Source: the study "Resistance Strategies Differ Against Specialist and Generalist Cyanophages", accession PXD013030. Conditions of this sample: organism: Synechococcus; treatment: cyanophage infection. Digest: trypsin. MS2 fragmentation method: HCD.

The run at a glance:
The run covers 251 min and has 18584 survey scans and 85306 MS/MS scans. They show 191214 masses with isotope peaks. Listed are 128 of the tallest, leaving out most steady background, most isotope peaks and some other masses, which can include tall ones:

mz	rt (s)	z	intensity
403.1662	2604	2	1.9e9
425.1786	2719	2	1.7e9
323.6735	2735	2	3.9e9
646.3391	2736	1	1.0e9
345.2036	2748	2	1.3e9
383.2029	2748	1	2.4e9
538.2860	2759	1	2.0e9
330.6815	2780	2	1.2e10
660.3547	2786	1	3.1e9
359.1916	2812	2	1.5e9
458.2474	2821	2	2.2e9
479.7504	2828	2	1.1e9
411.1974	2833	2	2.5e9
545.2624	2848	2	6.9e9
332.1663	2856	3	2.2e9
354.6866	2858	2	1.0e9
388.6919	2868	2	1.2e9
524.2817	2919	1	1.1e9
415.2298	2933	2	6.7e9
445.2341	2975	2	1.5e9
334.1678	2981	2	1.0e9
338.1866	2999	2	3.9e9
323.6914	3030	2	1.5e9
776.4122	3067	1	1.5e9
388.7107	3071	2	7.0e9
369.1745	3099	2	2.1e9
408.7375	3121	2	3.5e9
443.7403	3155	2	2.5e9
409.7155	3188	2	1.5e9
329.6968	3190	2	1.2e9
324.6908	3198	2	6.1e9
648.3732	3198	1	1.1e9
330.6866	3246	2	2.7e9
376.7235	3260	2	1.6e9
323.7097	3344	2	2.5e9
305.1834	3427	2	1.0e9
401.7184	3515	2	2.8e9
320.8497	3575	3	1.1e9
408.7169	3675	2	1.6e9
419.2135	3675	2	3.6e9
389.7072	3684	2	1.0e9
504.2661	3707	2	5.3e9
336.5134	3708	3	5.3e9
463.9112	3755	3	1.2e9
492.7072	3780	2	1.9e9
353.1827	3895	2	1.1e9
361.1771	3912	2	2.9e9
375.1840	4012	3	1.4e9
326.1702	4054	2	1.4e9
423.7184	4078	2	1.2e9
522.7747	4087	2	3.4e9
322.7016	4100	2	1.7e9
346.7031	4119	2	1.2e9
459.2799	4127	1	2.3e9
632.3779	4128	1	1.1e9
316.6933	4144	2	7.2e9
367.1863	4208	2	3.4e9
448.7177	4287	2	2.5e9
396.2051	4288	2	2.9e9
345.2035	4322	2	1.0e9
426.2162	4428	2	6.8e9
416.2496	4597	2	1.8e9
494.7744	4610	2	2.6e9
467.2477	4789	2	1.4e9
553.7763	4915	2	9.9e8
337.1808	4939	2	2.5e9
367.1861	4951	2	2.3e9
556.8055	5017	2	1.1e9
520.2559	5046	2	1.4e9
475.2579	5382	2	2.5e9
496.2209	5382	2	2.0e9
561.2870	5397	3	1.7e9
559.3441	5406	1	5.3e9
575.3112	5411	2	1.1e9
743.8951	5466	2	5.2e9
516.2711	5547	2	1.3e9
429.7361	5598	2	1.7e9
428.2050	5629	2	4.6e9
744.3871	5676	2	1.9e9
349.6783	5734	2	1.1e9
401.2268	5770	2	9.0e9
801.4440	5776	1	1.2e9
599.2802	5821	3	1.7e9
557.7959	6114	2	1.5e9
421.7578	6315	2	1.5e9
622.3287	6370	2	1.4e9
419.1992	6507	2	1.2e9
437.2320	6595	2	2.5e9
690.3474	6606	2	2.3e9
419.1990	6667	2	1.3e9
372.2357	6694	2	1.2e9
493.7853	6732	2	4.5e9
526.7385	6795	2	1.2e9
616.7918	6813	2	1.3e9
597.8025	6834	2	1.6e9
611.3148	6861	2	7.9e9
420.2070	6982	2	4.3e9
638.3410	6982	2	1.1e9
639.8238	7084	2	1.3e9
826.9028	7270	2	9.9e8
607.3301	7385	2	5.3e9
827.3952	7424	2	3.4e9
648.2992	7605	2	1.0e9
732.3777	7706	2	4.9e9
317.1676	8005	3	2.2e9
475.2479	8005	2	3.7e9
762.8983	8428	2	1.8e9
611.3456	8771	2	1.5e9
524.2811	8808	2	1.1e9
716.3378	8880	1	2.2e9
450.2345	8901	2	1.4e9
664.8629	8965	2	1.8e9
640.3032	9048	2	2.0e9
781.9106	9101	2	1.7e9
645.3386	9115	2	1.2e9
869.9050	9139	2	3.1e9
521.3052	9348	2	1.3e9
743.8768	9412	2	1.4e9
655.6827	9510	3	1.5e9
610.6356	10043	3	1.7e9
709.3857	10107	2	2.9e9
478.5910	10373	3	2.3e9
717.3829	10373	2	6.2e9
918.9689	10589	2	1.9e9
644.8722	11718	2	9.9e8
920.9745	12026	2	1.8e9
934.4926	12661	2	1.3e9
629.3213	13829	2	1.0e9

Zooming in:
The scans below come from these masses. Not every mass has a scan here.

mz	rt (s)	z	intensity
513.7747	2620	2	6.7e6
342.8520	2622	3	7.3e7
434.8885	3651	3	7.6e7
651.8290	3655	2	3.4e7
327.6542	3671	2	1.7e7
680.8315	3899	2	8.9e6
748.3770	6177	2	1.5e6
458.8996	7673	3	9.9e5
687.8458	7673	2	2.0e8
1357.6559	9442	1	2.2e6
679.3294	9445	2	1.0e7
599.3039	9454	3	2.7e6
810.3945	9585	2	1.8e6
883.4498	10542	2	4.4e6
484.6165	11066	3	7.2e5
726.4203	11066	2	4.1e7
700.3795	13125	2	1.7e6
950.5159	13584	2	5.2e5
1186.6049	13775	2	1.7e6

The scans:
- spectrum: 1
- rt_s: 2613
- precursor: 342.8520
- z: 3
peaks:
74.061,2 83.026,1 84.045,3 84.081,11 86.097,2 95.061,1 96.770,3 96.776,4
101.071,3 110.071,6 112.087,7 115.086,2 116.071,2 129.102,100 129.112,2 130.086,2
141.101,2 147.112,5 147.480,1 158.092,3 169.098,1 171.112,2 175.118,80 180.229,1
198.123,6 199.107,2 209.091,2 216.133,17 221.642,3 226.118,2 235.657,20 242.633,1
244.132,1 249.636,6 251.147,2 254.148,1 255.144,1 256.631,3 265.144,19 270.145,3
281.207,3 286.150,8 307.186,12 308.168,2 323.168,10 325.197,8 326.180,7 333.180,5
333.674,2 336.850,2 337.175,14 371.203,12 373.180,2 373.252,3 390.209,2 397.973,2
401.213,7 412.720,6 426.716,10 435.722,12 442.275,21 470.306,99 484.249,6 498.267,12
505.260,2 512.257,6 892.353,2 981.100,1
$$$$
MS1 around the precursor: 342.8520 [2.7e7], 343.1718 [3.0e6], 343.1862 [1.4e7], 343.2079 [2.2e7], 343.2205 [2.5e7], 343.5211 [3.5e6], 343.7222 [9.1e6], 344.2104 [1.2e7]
Peptide: RESRPPER
Assignment confidence: 0.99
Interpreted peaks:
- 175.12: y1+
- 401.21: y3+
- 498.27: y4+
- 249.64: y4++
- 371.20: y6++
- 435.72: y7++
- 286.15: b2+
- 373.18: b3+
- 265.14: b4++
- 426.72: b7++
- 158.09: y1-NH3+
- 512.26: b4-NH3+
- 256.63: b4-NH3++
- 129.11: a1+
- 336.85: prec-H2O+++
- 337.18: prec-NH3+++
- 84.05: E-H2O immonium
- 112.09: R-NH3 immonium

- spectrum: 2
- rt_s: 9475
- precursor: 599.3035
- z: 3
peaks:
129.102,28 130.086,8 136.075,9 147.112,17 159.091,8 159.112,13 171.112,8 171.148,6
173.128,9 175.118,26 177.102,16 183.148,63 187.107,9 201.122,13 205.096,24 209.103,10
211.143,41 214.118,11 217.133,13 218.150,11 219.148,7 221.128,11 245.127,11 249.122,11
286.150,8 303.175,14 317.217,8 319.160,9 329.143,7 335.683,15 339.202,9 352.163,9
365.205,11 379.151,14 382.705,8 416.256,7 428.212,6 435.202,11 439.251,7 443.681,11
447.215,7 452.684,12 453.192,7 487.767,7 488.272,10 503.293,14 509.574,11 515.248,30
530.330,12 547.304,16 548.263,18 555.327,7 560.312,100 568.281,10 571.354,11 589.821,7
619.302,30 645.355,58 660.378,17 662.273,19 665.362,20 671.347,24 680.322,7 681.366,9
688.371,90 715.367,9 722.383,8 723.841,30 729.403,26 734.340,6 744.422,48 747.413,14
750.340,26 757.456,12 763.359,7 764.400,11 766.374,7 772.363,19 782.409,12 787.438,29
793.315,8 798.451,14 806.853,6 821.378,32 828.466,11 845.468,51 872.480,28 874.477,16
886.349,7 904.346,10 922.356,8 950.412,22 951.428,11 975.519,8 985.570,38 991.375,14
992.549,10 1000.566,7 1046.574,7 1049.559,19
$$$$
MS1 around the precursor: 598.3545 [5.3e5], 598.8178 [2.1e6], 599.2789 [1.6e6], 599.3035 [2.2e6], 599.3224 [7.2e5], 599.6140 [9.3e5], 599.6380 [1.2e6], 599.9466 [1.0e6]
Peptide: AHPGLAISVEAMATQGDK
Assignment confidence: 0.99
Interpreted peaks:
- 147.11: y1+
- 319.16: y3+
- 447.22: y4+
- 548.26: y5+
- 619.30: y6+
- 750.34: y7+
- 821.38: y8+
- 950.41: y9+
- 209.10: b2+
- 547.30: b6+
- 660.38: b7+
- 747.41: b8+
- 975.52: b10+
- 488.27: b10++
- 1046.57: b11+
- 129.10: y1-H2O+
- 130.09: y1-NH3+
- 729.40: b8-H2O+
- 365.21: b8-H2O++
- 828.47: b9-H2O+

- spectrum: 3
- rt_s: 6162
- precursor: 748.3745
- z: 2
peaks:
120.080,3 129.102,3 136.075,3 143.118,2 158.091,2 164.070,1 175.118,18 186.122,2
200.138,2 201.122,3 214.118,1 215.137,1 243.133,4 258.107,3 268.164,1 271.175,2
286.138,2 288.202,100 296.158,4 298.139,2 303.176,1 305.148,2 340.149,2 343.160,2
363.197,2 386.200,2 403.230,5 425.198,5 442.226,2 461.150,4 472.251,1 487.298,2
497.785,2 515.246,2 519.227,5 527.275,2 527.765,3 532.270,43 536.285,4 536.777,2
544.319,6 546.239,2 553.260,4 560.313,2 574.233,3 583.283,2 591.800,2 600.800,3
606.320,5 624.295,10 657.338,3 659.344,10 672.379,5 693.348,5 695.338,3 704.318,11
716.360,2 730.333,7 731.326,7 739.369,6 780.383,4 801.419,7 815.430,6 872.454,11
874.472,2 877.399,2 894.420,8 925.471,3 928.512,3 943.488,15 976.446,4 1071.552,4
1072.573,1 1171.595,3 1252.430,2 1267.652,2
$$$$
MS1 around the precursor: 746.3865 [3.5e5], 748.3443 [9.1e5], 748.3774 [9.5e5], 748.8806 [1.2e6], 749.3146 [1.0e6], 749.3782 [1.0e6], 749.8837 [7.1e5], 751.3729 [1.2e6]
Peptide: (pyro)-QALEQAAEQGPSKR
Assignment confidence: 0.99
Interpreted peaks:
- 175.12: y1+
- 487.30: y4+
- 544.32: y5+
- 672.38: y6+
- 801.42: y7+
- 872.45: y8+
- 943.49: y9+
- 472.25: y9++
- 1071.55: y10+
- 536.29: y10++
- 600.80: y11++
- 657.34: y12++
- 296.16: b3+
- 425.20: b4+
- 553.26: b5+
- 624.30: b6+
- 695.34: b7+
- 158.09: y1-NH3+
- 925.47: y9-H2O+
- 527.28: y10-H2O++
- 527.77: y10-NH3++
- 591.80: y11-H2O++
- 268.16: a3+
- 739.37: prec-H2O++
- 442.23: int(ALEQ)

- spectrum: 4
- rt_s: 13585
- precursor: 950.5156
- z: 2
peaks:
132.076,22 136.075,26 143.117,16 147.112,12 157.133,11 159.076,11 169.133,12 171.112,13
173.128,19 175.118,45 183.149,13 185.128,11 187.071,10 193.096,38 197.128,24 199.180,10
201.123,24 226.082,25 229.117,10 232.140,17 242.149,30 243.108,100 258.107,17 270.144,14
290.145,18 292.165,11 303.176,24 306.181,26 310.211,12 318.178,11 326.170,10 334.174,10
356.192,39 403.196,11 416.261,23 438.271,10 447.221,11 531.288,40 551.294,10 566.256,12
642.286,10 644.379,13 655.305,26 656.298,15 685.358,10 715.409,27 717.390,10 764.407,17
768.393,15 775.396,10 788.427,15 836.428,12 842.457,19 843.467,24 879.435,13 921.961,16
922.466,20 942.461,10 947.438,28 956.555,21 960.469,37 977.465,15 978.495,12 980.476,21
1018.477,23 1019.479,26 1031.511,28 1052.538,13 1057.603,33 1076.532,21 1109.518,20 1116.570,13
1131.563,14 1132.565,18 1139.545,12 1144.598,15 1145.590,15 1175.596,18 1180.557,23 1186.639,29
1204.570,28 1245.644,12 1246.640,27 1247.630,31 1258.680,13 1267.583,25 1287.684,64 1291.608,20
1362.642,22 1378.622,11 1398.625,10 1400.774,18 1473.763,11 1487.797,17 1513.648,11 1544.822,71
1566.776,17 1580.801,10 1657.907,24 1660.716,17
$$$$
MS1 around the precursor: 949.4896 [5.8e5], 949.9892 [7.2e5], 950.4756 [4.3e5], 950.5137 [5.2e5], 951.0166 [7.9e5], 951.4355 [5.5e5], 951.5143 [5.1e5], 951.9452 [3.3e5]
Peptide: NQIGSLTETLQAIDLAGR
Assignment confidence: 0.90
Interpreted peaks:
- 175.12: y1+
- 232.14: y2+
- 303.18: y3+
- 416.26: y4+
- 531.29: y5+
- 715.41: y7+
- 843.47: y8+
- 956.56: y9+
- 1057.60: y10+
- 1186.64: y11+
- 1287.68: y12+
- 1400.77: y13+
- 1487.80: y14+
- 1544.82: y15+
- 1657.91: y16+
- 243.11: b2+
- 356.19: b3+
- 764.41: y15-NH3++
- 226.08: b2-NH3+
- 1580.80: b15-NH3+
- 242.15: int(LAG)

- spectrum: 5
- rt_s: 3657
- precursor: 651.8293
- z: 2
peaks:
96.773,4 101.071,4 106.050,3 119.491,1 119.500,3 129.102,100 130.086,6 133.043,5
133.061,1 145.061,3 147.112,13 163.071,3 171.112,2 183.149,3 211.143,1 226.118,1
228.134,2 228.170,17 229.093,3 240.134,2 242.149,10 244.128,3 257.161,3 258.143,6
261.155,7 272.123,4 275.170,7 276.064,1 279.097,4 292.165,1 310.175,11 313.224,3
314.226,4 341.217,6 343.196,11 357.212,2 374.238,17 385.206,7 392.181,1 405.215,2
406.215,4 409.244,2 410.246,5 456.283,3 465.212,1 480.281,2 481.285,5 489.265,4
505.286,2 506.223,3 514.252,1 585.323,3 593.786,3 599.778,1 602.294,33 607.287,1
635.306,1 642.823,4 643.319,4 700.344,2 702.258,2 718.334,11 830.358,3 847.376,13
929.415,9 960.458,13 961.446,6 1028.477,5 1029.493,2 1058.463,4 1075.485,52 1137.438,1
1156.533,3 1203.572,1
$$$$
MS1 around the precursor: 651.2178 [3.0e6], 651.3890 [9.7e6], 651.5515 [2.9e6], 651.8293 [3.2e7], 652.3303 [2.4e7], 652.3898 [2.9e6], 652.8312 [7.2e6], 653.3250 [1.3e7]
Peptide: VKDLEDNDVQK
Assignment confidence: 0.99
Interpreted peaks:
- 147.11: y1+
- 275.17: y2+
- 374.24: y3+
- 489.27: y4+
- 718.33: y6+
- 847.38: y7+
- 960.46: y8+
- 1075.49: y9+
- 1203.57: y10+
- 602.29: y10++
- 228.17: b2+
- 343.20: b3+
- 456.28: b4+
- 585.32: b5+
- 700.34: b6+
- 929.42: b8+
- 465.21: b8++
- 1028.48: b9+
- 1156.53: b10+
- 129.10: y1-H2O+
- 130.09: y1-NH3+
- 257.16: y2-H2O+
- 258.14: y2-NH3+
- 357.21: y3-NH3+
- 1058.46: y9-NH3+
- 593.79: y10-NH3++
- 211.14: b2-NH3+
- 642.82: prec-H2O++
- 643.32: prec-NH3++
- 228.13: int(VQ)
- 244.13: int(KD)
- 101.07: Q immonium

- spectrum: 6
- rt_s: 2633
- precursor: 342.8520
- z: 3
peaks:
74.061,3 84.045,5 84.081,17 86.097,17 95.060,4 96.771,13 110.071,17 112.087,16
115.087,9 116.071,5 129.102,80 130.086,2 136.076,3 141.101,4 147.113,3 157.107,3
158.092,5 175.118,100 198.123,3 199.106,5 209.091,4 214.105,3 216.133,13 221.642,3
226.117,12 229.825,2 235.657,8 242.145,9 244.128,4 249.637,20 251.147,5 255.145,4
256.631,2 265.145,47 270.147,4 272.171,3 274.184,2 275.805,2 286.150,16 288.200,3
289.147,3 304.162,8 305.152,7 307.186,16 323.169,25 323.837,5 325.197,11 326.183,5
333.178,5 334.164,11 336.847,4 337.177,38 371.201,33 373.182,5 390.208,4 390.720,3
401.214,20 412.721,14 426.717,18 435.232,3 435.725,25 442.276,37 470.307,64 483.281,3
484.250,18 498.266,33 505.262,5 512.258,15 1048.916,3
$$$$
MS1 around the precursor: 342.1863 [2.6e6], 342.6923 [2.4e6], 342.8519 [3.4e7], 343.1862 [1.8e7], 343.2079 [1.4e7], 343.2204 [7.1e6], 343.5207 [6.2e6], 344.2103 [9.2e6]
The same precursor as scan 1 and at about the same time. Recurring here: that scan's b4++, b7++, y1+, y3+, y4+, y4++, y6++ and y7++.
Peptide: RESRPPER
Assignment confidence: 0.99
Interpreted peaks:
- 175.12: y1+
- 304.16: y2+
- 401.21: y3+
- 498.27: y4+
- 249.64: y4++
- 371.20: y6++
- 435.73: y7++
- 286.15: b2+
- 373.18: b3+
- 265.15: b4++
- 426.72: b7++
- 157.11: y1-H2O+
- 158.09: y1-NH3+
- 512.26: b4-NH3+
- 256.63: b4-NH3++
- 336.85: prec-H2O+++
- 337.18: prec-NH3+++
- 84.05: E-H2O immonium
- 112.09: R-NH3 immonium

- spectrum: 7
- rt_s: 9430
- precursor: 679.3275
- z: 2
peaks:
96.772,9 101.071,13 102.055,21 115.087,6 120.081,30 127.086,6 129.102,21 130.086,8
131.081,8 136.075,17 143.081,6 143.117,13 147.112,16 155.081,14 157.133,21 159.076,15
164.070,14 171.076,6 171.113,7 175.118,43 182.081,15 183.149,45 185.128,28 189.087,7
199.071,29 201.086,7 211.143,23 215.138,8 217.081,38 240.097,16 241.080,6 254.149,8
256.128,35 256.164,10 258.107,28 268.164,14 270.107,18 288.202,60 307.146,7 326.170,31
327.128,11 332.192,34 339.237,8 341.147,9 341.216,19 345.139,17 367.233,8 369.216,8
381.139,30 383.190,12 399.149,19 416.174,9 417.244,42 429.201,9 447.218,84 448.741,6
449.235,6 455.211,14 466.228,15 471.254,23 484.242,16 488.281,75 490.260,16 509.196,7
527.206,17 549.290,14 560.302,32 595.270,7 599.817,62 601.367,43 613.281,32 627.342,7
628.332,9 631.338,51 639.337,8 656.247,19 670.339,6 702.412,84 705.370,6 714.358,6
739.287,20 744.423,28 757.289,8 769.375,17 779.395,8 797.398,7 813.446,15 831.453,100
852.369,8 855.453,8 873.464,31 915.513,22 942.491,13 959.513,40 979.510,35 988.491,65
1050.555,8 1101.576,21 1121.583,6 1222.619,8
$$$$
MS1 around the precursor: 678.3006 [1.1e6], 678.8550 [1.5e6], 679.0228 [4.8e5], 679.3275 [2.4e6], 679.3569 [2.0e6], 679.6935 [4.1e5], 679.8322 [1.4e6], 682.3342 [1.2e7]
Peptide: (pyro)-QASEQETLAELR
Assignment confidence: 0.90
Interpreted peaks:
- 175.12: y1+
- 288.20: y2+
- 417.24: y3+
- 488.28: y4+
- 601.37: y5+
- 702.41: y6+
- 831.45: y7+
- 959.51: y8+
- 270.11: b3+
- 399.15: b4+
- 527.21: b5+
- 656.25: b6+
- 471.25: y4-NH3+
- 813.45: y7-H2O+
- 942.49: y8-NH3+
- 381.14: b4-H2O+
- 509.20: b5-H2O+
- 739.29: b7-H2O+
- 852.37: b8-H2O+
- 155.08: a2+
- 327.13: int(SEQ-H2O)
- 345.14: int(SEQ)
- 416.17: int(ASEQ)
- 101.07: Q immonium
- 102.06: E immonium

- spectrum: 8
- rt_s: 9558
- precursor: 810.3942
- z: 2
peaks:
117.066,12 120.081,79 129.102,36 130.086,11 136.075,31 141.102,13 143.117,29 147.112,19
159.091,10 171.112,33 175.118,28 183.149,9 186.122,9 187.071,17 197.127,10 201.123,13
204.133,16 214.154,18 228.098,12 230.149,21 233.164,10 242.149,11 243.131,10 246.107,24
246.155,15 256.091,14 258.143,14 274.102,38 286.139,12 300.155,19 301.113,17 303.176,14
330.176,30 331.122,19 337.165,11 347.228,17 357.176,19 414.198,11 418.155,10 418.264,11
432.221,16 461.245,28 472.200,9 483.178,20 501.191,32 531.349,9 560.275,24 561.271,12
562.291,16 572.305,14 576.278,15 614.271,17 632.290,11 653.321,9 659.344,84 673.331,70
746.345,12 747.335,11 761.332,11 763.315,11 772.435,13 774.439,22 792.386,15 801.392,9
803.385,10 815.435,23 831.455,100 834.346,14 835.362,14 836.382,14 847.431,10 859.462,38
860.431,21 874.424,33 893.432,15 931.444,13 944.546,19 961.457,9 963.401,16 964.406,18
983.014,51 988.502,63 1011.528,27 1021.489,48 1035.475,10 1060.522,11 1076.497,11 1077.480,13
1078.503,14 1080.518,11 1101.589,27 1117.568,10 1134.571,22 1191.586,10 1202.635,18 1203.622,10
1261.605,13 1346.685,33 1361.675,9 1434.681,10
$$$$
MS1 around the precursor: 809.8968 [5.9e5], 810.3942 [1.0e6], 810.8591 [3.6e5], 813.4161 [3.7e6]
Peptide: ESNTSIESVLQEQR
Assignment confidence: 0.75
Runners-up: ESNSTIESVLQEQR 0.20
These differ by one swap of neighbours.
Interpreted peaks (top candidate):
- 175.12: y1+
- 303.18: y2+
- 432.22: y3+
- 560.28: y4+
- 772.44: y6+
- 859.46: y7+
- 988.50: y8+
- 1101.59: y9+
- 331.12: b3+
- 632.29: b6+
- 761.33: b7+
- 1060.52: b10+
- 501.19: b5-H2O+
- 614.27: b6-H2O+
- 801.39: prec-H2O++

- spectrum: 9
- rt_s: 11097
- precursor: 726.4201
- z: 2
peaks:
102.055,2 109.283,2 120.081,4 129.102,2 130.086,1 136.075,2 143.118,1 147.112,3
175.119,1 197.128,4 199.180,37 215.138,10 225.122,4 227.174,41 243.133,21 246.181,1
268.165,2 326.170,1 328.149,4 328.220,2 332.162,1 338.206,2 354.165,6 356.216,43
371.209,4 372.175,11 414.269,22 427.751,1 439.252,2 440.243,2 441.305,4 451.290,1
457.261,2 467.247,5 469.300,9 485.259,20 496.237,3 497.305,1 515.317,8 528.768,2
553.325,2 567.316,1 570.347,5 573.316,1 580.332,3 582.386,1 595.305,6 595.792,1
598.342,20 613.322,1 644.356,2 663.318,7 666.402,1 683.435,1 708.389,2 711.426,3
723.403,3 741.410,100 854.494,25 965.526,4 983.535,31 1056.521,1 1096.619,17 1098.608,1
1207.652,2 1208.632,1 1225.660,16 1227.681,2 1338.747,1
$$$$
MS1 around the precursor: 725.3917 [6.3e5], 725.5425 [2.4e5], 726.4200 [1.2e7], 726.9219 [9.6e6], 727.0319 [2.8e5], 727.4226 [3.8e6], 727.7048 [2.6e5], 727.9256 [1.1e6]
Peptide: ILEIEIPQ(deam)TPAVK
Assignment confidence: 0.99
Interpreted peaks:
- 147.11: y1+
- 246.18: y2+
- 414.27: y4+
- 515.32: y5+
- 644.36: y6+
- 741.41: y7+
- 371.21: y7++
- 854.49: y8+
- 427.75: y8++
- 983.54: y9+
- 1096.62: y10+
- 1225.66: y11+
- 1338.75: y12+
- 227.17: b2+
- 356.22: b3+
- 469.30: b4+
- 598.34: b5+
- 711.43: b6+
- 129.10: y1-H2O+
- 130.09: y1-NH3+
- 497.31: y5-H2O+
- 723.40: y7-H2O+
- 965.53: y9-H2O+
- 1207.65: y11-H2O+
- 1208.63: y11-NH3+
- 338.21: b3-H2O+
- 451.29: b4-H2O+
- 580.33: b5-H2O+
- 199.18: a2+
- 328.22: a3+
- 441.31: a4+
- 570.35: a5+
- 683.44: a6+
- 215.14: int(LE-CO)
- 225.12: int(LE-H2O)
- 243.13: int(LE)
- 268.17: int(PAV)
- 328.15: int(PQ(deam)T)
- 354.17: int(EIE-H2O)
- 372.18: int(EIE)
- 485.26: int(LEIE)
- 496.24: int(PQ(deam)TPA)
- 595.31: int(PQ(deam)TPAV)
- 102.06: E immonium

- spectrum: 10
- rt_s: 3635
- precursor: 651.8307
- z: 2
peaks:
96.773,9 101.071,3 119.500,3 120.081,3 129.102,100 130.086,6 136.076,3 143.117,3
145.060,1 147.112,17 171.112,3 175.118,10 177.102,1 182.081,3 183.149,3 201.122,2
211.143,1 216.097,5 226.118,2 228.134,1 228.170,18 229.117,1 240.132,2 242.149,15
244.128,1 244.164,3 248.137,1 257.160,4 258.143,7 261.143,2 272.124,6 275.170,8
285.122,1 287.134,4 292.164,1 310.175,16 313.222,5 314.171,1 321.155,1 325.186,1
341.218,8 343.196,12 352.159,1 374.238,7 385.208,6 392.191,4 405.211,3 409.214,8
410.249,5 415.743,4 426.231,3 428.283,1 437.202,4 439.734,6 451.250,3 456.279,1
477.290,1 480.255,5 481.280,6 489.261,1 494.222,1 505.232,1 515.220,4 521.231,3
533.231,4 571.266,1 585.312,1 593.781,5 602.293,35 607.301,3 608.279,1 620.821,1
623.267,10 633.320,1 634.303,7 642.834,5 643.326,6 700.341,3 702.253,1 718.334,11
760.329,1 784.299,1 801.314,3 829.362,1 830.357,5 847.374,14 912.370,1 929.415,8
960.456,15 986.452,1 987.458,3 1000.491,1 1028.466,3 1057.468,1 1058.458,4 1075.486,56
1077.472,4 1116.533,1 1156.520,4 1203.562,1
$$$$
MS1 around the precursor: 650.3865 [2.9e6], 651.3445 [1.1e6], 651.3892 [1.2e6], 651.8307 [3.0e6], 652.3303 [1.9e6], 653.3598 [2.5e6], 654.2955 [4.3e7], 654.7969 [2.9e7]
The same precursor as scan 5 and at about the same time. Shared peaks include scan 5's y2+, y3+, y4+, y6+, y7+, y8+, y9+ and y10++.
Peptide: VKDLEDNDVQK
Assignment confidence: 0.99
Interpreted peaks:
- 147.11: y1+
- 275.17: y2+
- 374.24: y3+
- 489.26: y4+
- 718.33: y6+
- 847.37: y7+
- 960.46: y8+
- 1075.49: y9+
- 602.29: y10++
- 228.17: b2+
- 343.20: b3+
- 456.28: b4+
- 700.34: b6+
- 929.42: b8+
- 129.10: y1-H2O+
- 130.09: y1-NH3+
- 257.16: y2-H2O+
- 258.14: y2-NH3+
- 829.36: y7-H2O+
- 1057.47: y9-H2O+
- 1058.46: y9-NH3+
- 593.78: y10-NH3++
- 211.14: b2-NH3+
- 325.19: b3-H2O+
- 428.28: a4+
- 201.12: int(DL-CO)
- 228.13: int(VQ)
- 229.12: int(DL)
- 244.13: int(KD)
- 101.07: Q immonium

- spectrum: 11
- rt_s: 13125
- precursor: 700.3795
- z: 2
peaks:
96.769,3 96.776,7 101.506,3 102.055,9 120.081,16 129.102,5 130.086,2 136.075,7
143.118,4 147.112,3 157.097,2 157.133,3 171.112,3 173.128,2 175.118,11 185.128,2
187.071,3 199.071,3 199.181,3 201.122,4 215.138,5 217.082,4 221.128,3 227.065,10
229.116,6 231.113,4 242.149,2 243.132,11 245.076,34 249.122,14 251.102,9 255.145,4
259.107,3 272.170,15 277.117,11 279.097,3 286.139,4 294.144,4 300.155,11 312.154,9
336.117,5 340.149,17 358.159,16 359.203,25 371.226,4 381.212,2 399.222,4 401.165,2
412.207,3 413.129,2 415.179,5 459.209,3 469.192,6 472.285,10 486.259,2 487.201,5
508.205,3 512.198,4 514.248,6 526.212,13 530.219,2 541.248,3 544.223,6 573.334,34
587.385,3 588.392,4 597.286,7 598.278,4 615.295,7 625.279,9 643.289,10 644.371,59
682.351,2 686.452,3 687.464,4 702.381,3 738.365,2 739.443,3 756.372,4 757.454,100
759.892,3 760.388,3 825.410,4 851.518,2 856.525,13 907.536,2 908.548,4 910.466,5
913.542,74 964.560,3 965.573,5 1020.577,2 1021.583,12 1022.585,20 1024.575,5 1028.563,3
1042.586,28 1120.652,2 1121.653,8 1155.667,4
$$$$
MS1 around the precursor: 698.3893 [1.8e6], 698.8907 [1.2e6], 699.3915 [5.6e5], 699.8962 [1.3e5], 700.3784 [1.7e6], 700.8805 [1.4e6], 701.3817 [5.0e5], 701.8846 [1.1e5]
Peptide: EDLEGVLATLSPR
Assignment confidence: 0.90
Interpreted peaks:
- 175.12: y1+
- 272.17: y2+
- 359.20: y3+
- 472.29: y4+
- 573.33: y5+
- 644.37: y6+
- 757.45: y7+
- 856.53: y8+
- 913.54: y9+
- 1042.59: y10+
- 1155.67: y11+
- 245.08: b2+
- 358.16: b3+
- 487.20: b4+
- 544.22: b5+
- 643.29: b6+
- 756.37: b7+
- 255.15: y2-NH3+
- 739.44: y7-H2O+
- 1024.58: y10-H2O+
- 227.07: b2-H2O+
- 340.15: b3-H2O+
- 469.19: b4-H2O+
- 526.21: b5-H2O+
- 625.28: b6-H2O+
- 738.37: b7-H2O+
- 102.06: a1+
- 217.08: a2+
- 459.21: a4+
- 615.30: a6+
- 129.10: int(GV-CO)
- 157.10: int(GV)
- 157.13: int(LA-CO)
- 173.13: int(LS-CO)
- 185.13: int(LA)
- 187.07: int(EG)
- 201.12: int(LS)
- 215.14: int(TL)
- 229.12: int(DL)
- 243.13: int(LE)
- 286.14: int(EGV)
- 300.16: int(LEG)
- 399.22: int(LEGV)
- 415.18: int(DLEG)

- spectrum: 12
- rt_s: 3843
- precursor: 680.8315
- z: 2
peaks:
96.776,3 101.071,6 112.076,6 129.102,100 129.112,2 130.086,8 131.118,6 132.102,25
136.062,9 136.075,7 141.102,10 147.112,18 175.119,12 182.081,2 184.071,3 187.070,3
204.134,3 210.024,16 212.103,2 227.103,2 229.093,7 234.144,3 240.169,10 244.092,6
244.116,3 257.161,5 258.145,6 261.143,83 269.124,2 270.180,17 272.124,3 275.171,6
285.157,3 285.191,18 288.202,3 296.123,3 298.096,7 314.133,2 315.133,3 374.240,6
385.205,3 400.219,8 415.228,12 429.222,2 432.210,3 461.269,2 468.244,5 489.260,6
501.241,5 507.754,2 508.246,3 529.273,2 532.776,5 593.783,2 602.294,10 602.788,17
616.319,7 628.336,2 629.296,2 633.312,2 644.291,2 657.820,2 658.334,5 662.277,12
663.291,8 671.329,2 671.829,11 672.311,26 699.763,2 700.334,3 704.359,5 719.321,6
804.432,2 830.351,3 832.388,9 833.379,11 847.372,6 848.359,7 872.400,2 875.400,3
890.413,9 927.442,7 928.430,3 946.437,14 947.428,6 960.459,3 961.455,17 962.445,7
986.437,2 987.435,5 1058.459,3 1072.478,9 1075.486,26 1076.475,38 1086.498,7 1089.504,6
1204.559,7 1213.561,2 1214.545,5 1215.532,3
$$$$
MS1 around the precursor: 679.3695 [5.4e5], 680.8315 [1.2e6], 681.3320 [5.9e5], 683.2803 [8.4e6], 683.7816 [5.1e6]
Relative to scan 10, this peptide measures about 58.00 Da heavier. Shared peaks include that scan's y1+, y2+, y3+, y4+, y7+, y8+ and y9+. Moved by the same mass: scan 10's b8+ to 987.44.
Peptide: VK(cm)DLEDNDVQK
Assignment confidence: 0.55
Runners-up: (cm)-VKDLEDNDVQK 0.10
The site of the modification is ambiguous.
Interpreted peaks (top candidate):
- 147.11: y1+
- 275.17: y2+
- 374.24: y3+
- 489.26: y4+
- 847.37: y7+
- 960.46: y8+
- 1075.49: y9+
- 872.40: b7+
- 987.44: b8+
- 1086.50: b9+
- 1214.55: b10+
- 129.10: y1-H2O+
- 130.09: y1-NH3+
- 257.16: y2-H2O+
- 258.15: y2-NH3+
- 700.33: y6-H2O+
- 830.35: y7-NH3+
- 1058.46: y9-NH3+
- 671.83: prec-H2O++
- 672.31: prec-NH3++
- 101.07: Q immonium

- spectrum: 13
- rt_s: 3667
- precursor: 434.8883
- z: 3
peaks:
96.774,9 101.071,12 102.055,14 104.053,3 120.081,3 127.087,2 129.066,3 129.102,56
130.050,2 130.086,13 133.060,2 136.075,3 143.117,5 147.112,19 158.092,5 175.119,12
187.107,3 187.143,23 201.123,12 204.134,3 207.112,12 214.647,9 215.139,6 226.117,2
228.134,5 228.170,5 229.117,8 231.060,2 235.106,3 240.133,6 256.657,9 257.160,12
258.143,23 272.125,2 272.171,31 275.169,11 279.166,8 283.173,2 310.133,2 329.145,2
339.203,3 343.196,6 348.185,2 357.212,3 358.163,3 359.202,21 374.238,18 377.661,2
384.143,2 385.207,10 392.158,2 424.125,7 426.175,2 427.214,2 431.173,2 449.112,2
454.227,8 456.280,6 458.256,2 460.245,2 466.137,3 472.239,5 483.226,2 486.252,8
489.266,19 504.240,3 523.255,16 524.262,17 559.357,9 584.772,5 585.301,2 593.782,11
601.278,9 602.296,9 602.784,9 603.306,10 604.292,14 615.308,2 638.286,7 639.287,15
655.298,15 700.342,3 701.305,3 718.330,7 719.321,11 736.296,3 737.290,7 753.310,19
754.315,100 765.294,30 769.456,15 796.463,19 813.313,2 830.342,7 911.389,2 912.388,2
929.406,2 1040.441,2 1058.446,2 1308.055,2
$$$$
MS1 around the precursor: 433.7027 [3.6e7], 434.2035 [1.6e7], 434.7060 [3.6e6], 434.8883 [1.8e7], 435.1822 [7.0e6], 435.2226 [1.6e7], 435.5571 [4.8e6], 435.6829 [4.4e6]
The same neutral mass as scan 5, in a different charge state and at about the same time. The peaks in common include that scan's b6+, b8+, y1+, y2+, y3+, y4+, y6+ and y10++.
Peptide: VKDLEDNDVQK
Assignment confidence: 0.99
Interpreted peaks:
- 147.11: y1+
- 275.17: y2+
- 374.24: y3+
- 489.27: y4+
- 603.31: y5+
- 718.33: y6+
- 602.30: y10++
- 228.17: b2+
- 343.20: b3+
- 456.28: b4+
- 700.34: b6+
- 929.41: b8+
- 129.10: y1-H2O+
- 130.09: y1-NH3+
- 257.16: y2-H2O+
- 258.14: y2-NH3+
- 357.21: y3-NH3+
- 472.24: y4-NH3+
- 585.30: y5-H2O+
- 701.31: y6-NH3+
- 830.34: y7-NH3+
- 1058.45: y9-NH3+
- 593.78: y10-NH3++
- 912.39: b8-NH3+
- 329.15: int(NDV)
- 486.25: int(KDLE)
- 101.07: Q immonium
- 102.06: E immonium

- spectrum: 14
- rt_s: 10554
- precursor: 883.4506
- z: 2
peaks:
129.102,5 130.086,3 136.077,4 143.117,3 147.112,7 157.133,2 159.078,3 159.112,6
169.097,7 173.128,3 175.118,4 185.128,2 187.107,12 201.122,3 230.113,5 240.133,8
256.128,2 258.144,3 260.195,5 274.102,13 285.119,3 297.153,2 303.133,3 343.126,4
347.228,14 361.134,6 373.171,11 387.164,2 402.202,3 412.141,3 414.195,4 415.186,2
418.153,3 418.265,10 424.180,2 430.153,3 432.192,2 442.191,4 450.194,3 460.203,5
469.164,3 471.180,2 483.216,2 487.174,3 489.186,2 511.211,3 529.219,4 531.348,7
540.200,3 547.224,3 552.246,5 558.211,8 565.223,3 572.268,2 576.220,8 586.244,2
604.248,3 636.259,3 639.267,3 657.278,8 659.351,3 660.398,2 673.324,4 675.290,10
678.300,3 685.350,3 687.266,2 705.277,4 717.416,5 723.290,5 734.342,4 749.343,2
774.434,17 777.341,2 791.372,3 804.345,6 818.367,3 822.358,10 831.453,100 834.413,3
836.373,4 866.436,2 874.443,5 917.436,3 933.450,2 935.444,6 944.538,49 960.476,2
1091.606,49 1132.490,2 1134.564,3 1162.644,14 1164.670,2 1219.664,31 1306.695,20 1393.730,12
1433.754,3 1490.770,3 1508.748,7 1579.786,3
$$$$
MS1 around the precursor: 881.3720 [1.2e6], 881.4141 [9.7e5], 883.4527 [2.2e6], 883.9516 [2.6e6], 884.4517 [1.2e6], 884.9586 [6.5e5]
Peptide: VSADSSGAFIGGGELASLK
Assignment confidence: 0.99
Interpreted peaks:
- 147.11: y1+
- 260.20: y2+
- 347.23: y3+
- 418.27: y4+
- 531.35: y5+
- 717.42: y7+
- 774.43: y8+
- 831.45: y9+
- 944.54: y10+
- 1091.61: y11+
- 1162.64: y12+
- 1219.66: y13+
- 1306.70: y14+
- 1393.73: y15+
- 1508.75: y16+
- 1579.79: y17+
- 187.11: b2+
- 258.14: b3+
- 373.17: b4+
- 460.20: b5+
- 675.29: b8+
- 822.36: b9+
- 935.44: b10+
- 129.10: y1-H2O+
- 130.09: y1-NH3+
- 169.10: b2-H2O+
- 240.13: b3-H2O+
- 442.19: b5-H2O+
- 529.22: b6-H2O+
- 586.24: b7-H2O+
- 657.28: b8-H2O+
- 804.35: b9-H2O+
- 917.44: b10-H2O+
- 159.11: a2+
- 874.44: prec-H2O++
- 157.13: int(LA-CO)
- 159.08: int(SA)
- 173.13: int(SL-CO)
- 185.13: int(LA)
- 201.12: int(SL)
- 274.10: int(SAD)
- 361.13: int(SADS)

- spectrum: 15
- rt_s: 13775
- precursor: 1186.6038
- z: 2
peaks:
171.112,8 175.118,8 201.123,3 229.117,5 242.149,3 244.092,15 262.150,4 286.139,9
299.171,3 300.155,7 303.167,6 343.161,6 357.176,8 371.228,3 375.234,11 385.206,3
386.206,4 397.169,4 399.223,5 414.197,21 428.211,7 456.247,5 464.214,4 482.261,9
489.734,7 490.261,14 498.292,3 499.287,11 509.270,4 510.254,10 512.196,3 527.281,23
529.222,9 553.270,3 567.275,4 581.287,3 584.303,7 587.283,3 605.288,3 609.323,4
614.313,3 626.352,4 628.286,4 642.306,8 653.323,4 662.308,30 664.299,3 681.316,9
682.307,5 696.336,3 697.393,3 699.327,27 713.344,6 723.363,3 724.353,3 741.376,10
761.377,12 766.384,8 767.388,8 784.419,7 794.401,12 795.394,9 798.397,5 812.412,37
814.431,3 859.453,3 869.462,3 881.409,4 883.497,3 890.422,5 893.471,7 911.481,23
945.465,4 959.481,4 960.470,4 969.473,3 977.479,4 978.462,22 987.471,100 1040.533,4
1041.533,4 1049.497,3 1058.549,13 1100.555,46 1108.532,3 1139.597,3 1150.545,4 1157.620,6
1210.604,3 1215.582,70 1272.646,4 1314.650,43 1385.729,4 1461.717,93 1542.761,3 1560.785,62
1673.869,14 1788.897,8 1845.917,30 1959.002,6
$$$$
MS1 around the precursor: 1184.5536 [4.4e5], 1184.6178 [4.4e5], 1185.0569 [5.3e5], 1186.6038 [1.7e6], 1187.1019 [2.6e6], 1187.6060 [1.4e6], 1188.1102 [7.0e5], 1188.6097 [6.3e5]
Peptide: AVDQLGDIVFVDLPEVGDDLSR
Assignment confidence: 0.99
Interpreted peaks:
- 175.12: y1+
- 262.15: y2+
- 375.23: y3+
- 490.26: y4+
- 605.29: y5+
- 662.31: y6+
- 761.38: y7+
- 890.42: y8+
- 987.47: y9+
- 1100.56: y10+
- 1215.58: y11+
- 1314.65: y12+
- 1461.72: y13+
- 1560.79: y14+
- 1673.87: y15+
- 1788.90: y16+
- 1845.92: y17+
- 1959.00: y18+
- 171.11: b2+
- 286.14: b3+
- 414.20: b4+
- 527.28: b5+
- 584.30: b6+
- 699.33: b7+
- 812.41: b8+
- 911.48: b9+
- 1058.55: b10+
- 1157.62: b11+
- 1272.65: b12+
- 1385.73: b13+
- 397.17: b4-NH3+
- 509.27: b5-H2O+
- 510.25: b5-NH3+
- 567.28: b6-NH3+
- 681.32: b7-H2O+
- 682.31: b7-NH3+
- 794.40: b8-H2O+
- 893.47: b9-H2O+
- 1040.53: b10-H2O+
- 1139.60: b11-H2O+
- 499.29: a5+
- 784.42: a8+
- 201.12: int(LS)
- 229.12: int(DI)
- 242.15: int(QL)
- 244.09: int(DQ)
- 299.17: int(QLG)
- 343.16: int(VDQ)
- 357.18: int(DQL)
- 385.21: int(GDIV)
- 399.22: int(LGDI)
- 456.25: int(VDQL)
- 1041.53: b10-H2O+ iso1

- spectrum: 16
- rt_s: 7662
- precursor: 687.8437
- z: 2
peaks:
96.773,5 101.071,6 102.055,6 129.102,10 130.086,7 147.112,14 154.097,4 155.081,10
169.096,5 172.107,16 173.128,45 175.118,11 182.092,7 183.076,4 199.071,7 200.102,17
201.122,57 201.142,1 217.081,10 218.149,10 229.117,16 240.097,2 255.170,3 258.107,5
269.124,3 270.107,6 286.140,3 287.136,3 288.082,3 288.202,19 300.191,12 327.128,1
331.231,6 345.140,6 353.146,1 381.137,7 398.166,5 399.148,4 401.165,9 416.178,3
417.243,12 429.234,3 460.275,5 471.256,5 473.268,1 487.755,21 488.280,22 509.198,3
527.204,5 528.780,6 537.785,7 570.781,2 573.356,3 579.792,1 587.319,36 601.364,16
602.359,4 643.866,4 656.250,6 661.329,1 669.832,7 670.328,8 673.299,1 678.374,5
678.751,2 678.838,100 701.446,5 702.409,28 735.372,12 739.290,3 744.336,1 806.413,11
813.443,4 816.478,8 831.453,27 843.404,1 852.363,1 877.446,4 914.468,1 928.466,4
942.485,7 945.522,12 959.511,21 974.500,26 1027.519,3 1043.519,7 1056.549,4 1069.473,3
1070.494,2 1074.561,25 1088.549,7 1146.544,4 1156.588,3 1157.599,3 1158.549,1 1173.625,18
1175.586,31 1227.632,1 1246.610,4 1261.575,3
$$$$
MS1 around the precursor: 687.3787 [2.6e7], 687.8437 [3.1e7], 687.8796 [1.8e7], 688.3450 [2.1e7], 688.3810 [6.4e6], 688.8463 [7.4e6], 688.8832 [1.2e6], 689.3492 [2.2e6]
Relative to scan 7, the neutral mass is about 17.03 Da heavier. Shared peaks include that scan's y1+, y2+, y3+, y4+, y5+, y6+, y7+ and y8+. Shifted by that mass: that scan's b3+ to 287.14, b4+ to 416.18.
Peptide: QASEQETLAELR
Assignment confidence: 0.99
Interpreted peaks:
- 175.12: y1+
- 288.20: y2+
- 417.24: y3+
- 488.28: y4+
- 601.36: y5+
- 702.41: y6+
- 831.45: y7+
- 959.51: y8+
- 1088.55: y9+
- 1175.59: y10+
- 200.10: b2+
- 287.14: b3+
- 416.18: b4+
- 471.26: y4-NH3+
- 813.44: y7-H2O+
- 942.49: y8-NH3+
- 1158.55: y10-NH3+
- 182.09: b2-H2O+
- 183.08: b2-NH3+
- 269.12: b3-H2O+
- 270.11: b3-NH3+
- 398.17: b4-H2O+
- 399.15: b4-NH3+
- 527.20: b5-NH3+
- 656.25: b6-NH3+
- 1069.47: b10-H2O+
- 101.07: a1+
- 172.11: a2+
- 678.84: prec-H2O++
- 199.07: int(SE-H2O)
- 217.08: int(SE)
- 240.10: int(EQ-H2O)
- 258.11: int(EQ)
- 327.13: int(SEQ-H2O)
- 345.14: int(SEQ)
- 102.06: E immonium
Probable co-eluting peptide: SLVEEDKLELAK/2 at m/z 687.38, with y1+ 147.11, b2+ 201.12, y2+ 218.15, b3+ 300.19, y3+ 331.23, b4+ 429.23, y4+ 460.28, y5+ 573.36, b6+ 673.30, y7+ 816.48, y8+ 945.52, b9+ 1043.52, y9+ 1074.56, y10+ 1173.63

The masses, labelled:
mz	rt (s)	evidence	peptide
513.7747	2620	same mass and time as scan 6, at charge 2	RESRPPER
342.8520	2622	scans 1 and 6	RESRPPER
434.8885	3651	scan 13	VKDLEDNDVQK
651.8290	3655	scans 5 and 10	VKDLEDNDVQK
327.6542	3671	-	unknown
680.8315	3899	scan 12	VK(cm)DLEDNDVQK (uncertain)
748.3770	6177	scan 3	(pyro)-QALEQAAEQGPSKR
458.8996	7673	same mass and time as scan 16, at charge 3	QASEQETLAELR
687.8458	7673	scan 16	QASEQETLAELR
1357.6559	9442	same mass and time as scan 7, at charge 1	(pyro)-QASEQETLAELR
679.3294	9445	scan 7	(pyro)-QASEQETLAELR
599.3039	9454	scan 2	AHPGLAISVEAMATQGDK
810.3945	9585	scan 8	ESNTSIESVLQEQR (uncertain)
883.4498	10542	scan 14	VSADSSGAFIGGGELASLK
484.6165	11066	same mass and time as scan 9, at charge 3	ILEIEIPQ(deam)TPAVK
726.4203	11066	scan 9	ILEIEIPQ(deam)TPAVK
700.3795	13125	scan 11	EDLEGVLATLSPR
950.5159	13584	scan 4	NQIGSLTETLQAIDLAGR
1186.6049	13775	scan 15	AVDQLGDIVFVDLPEVGDDLSR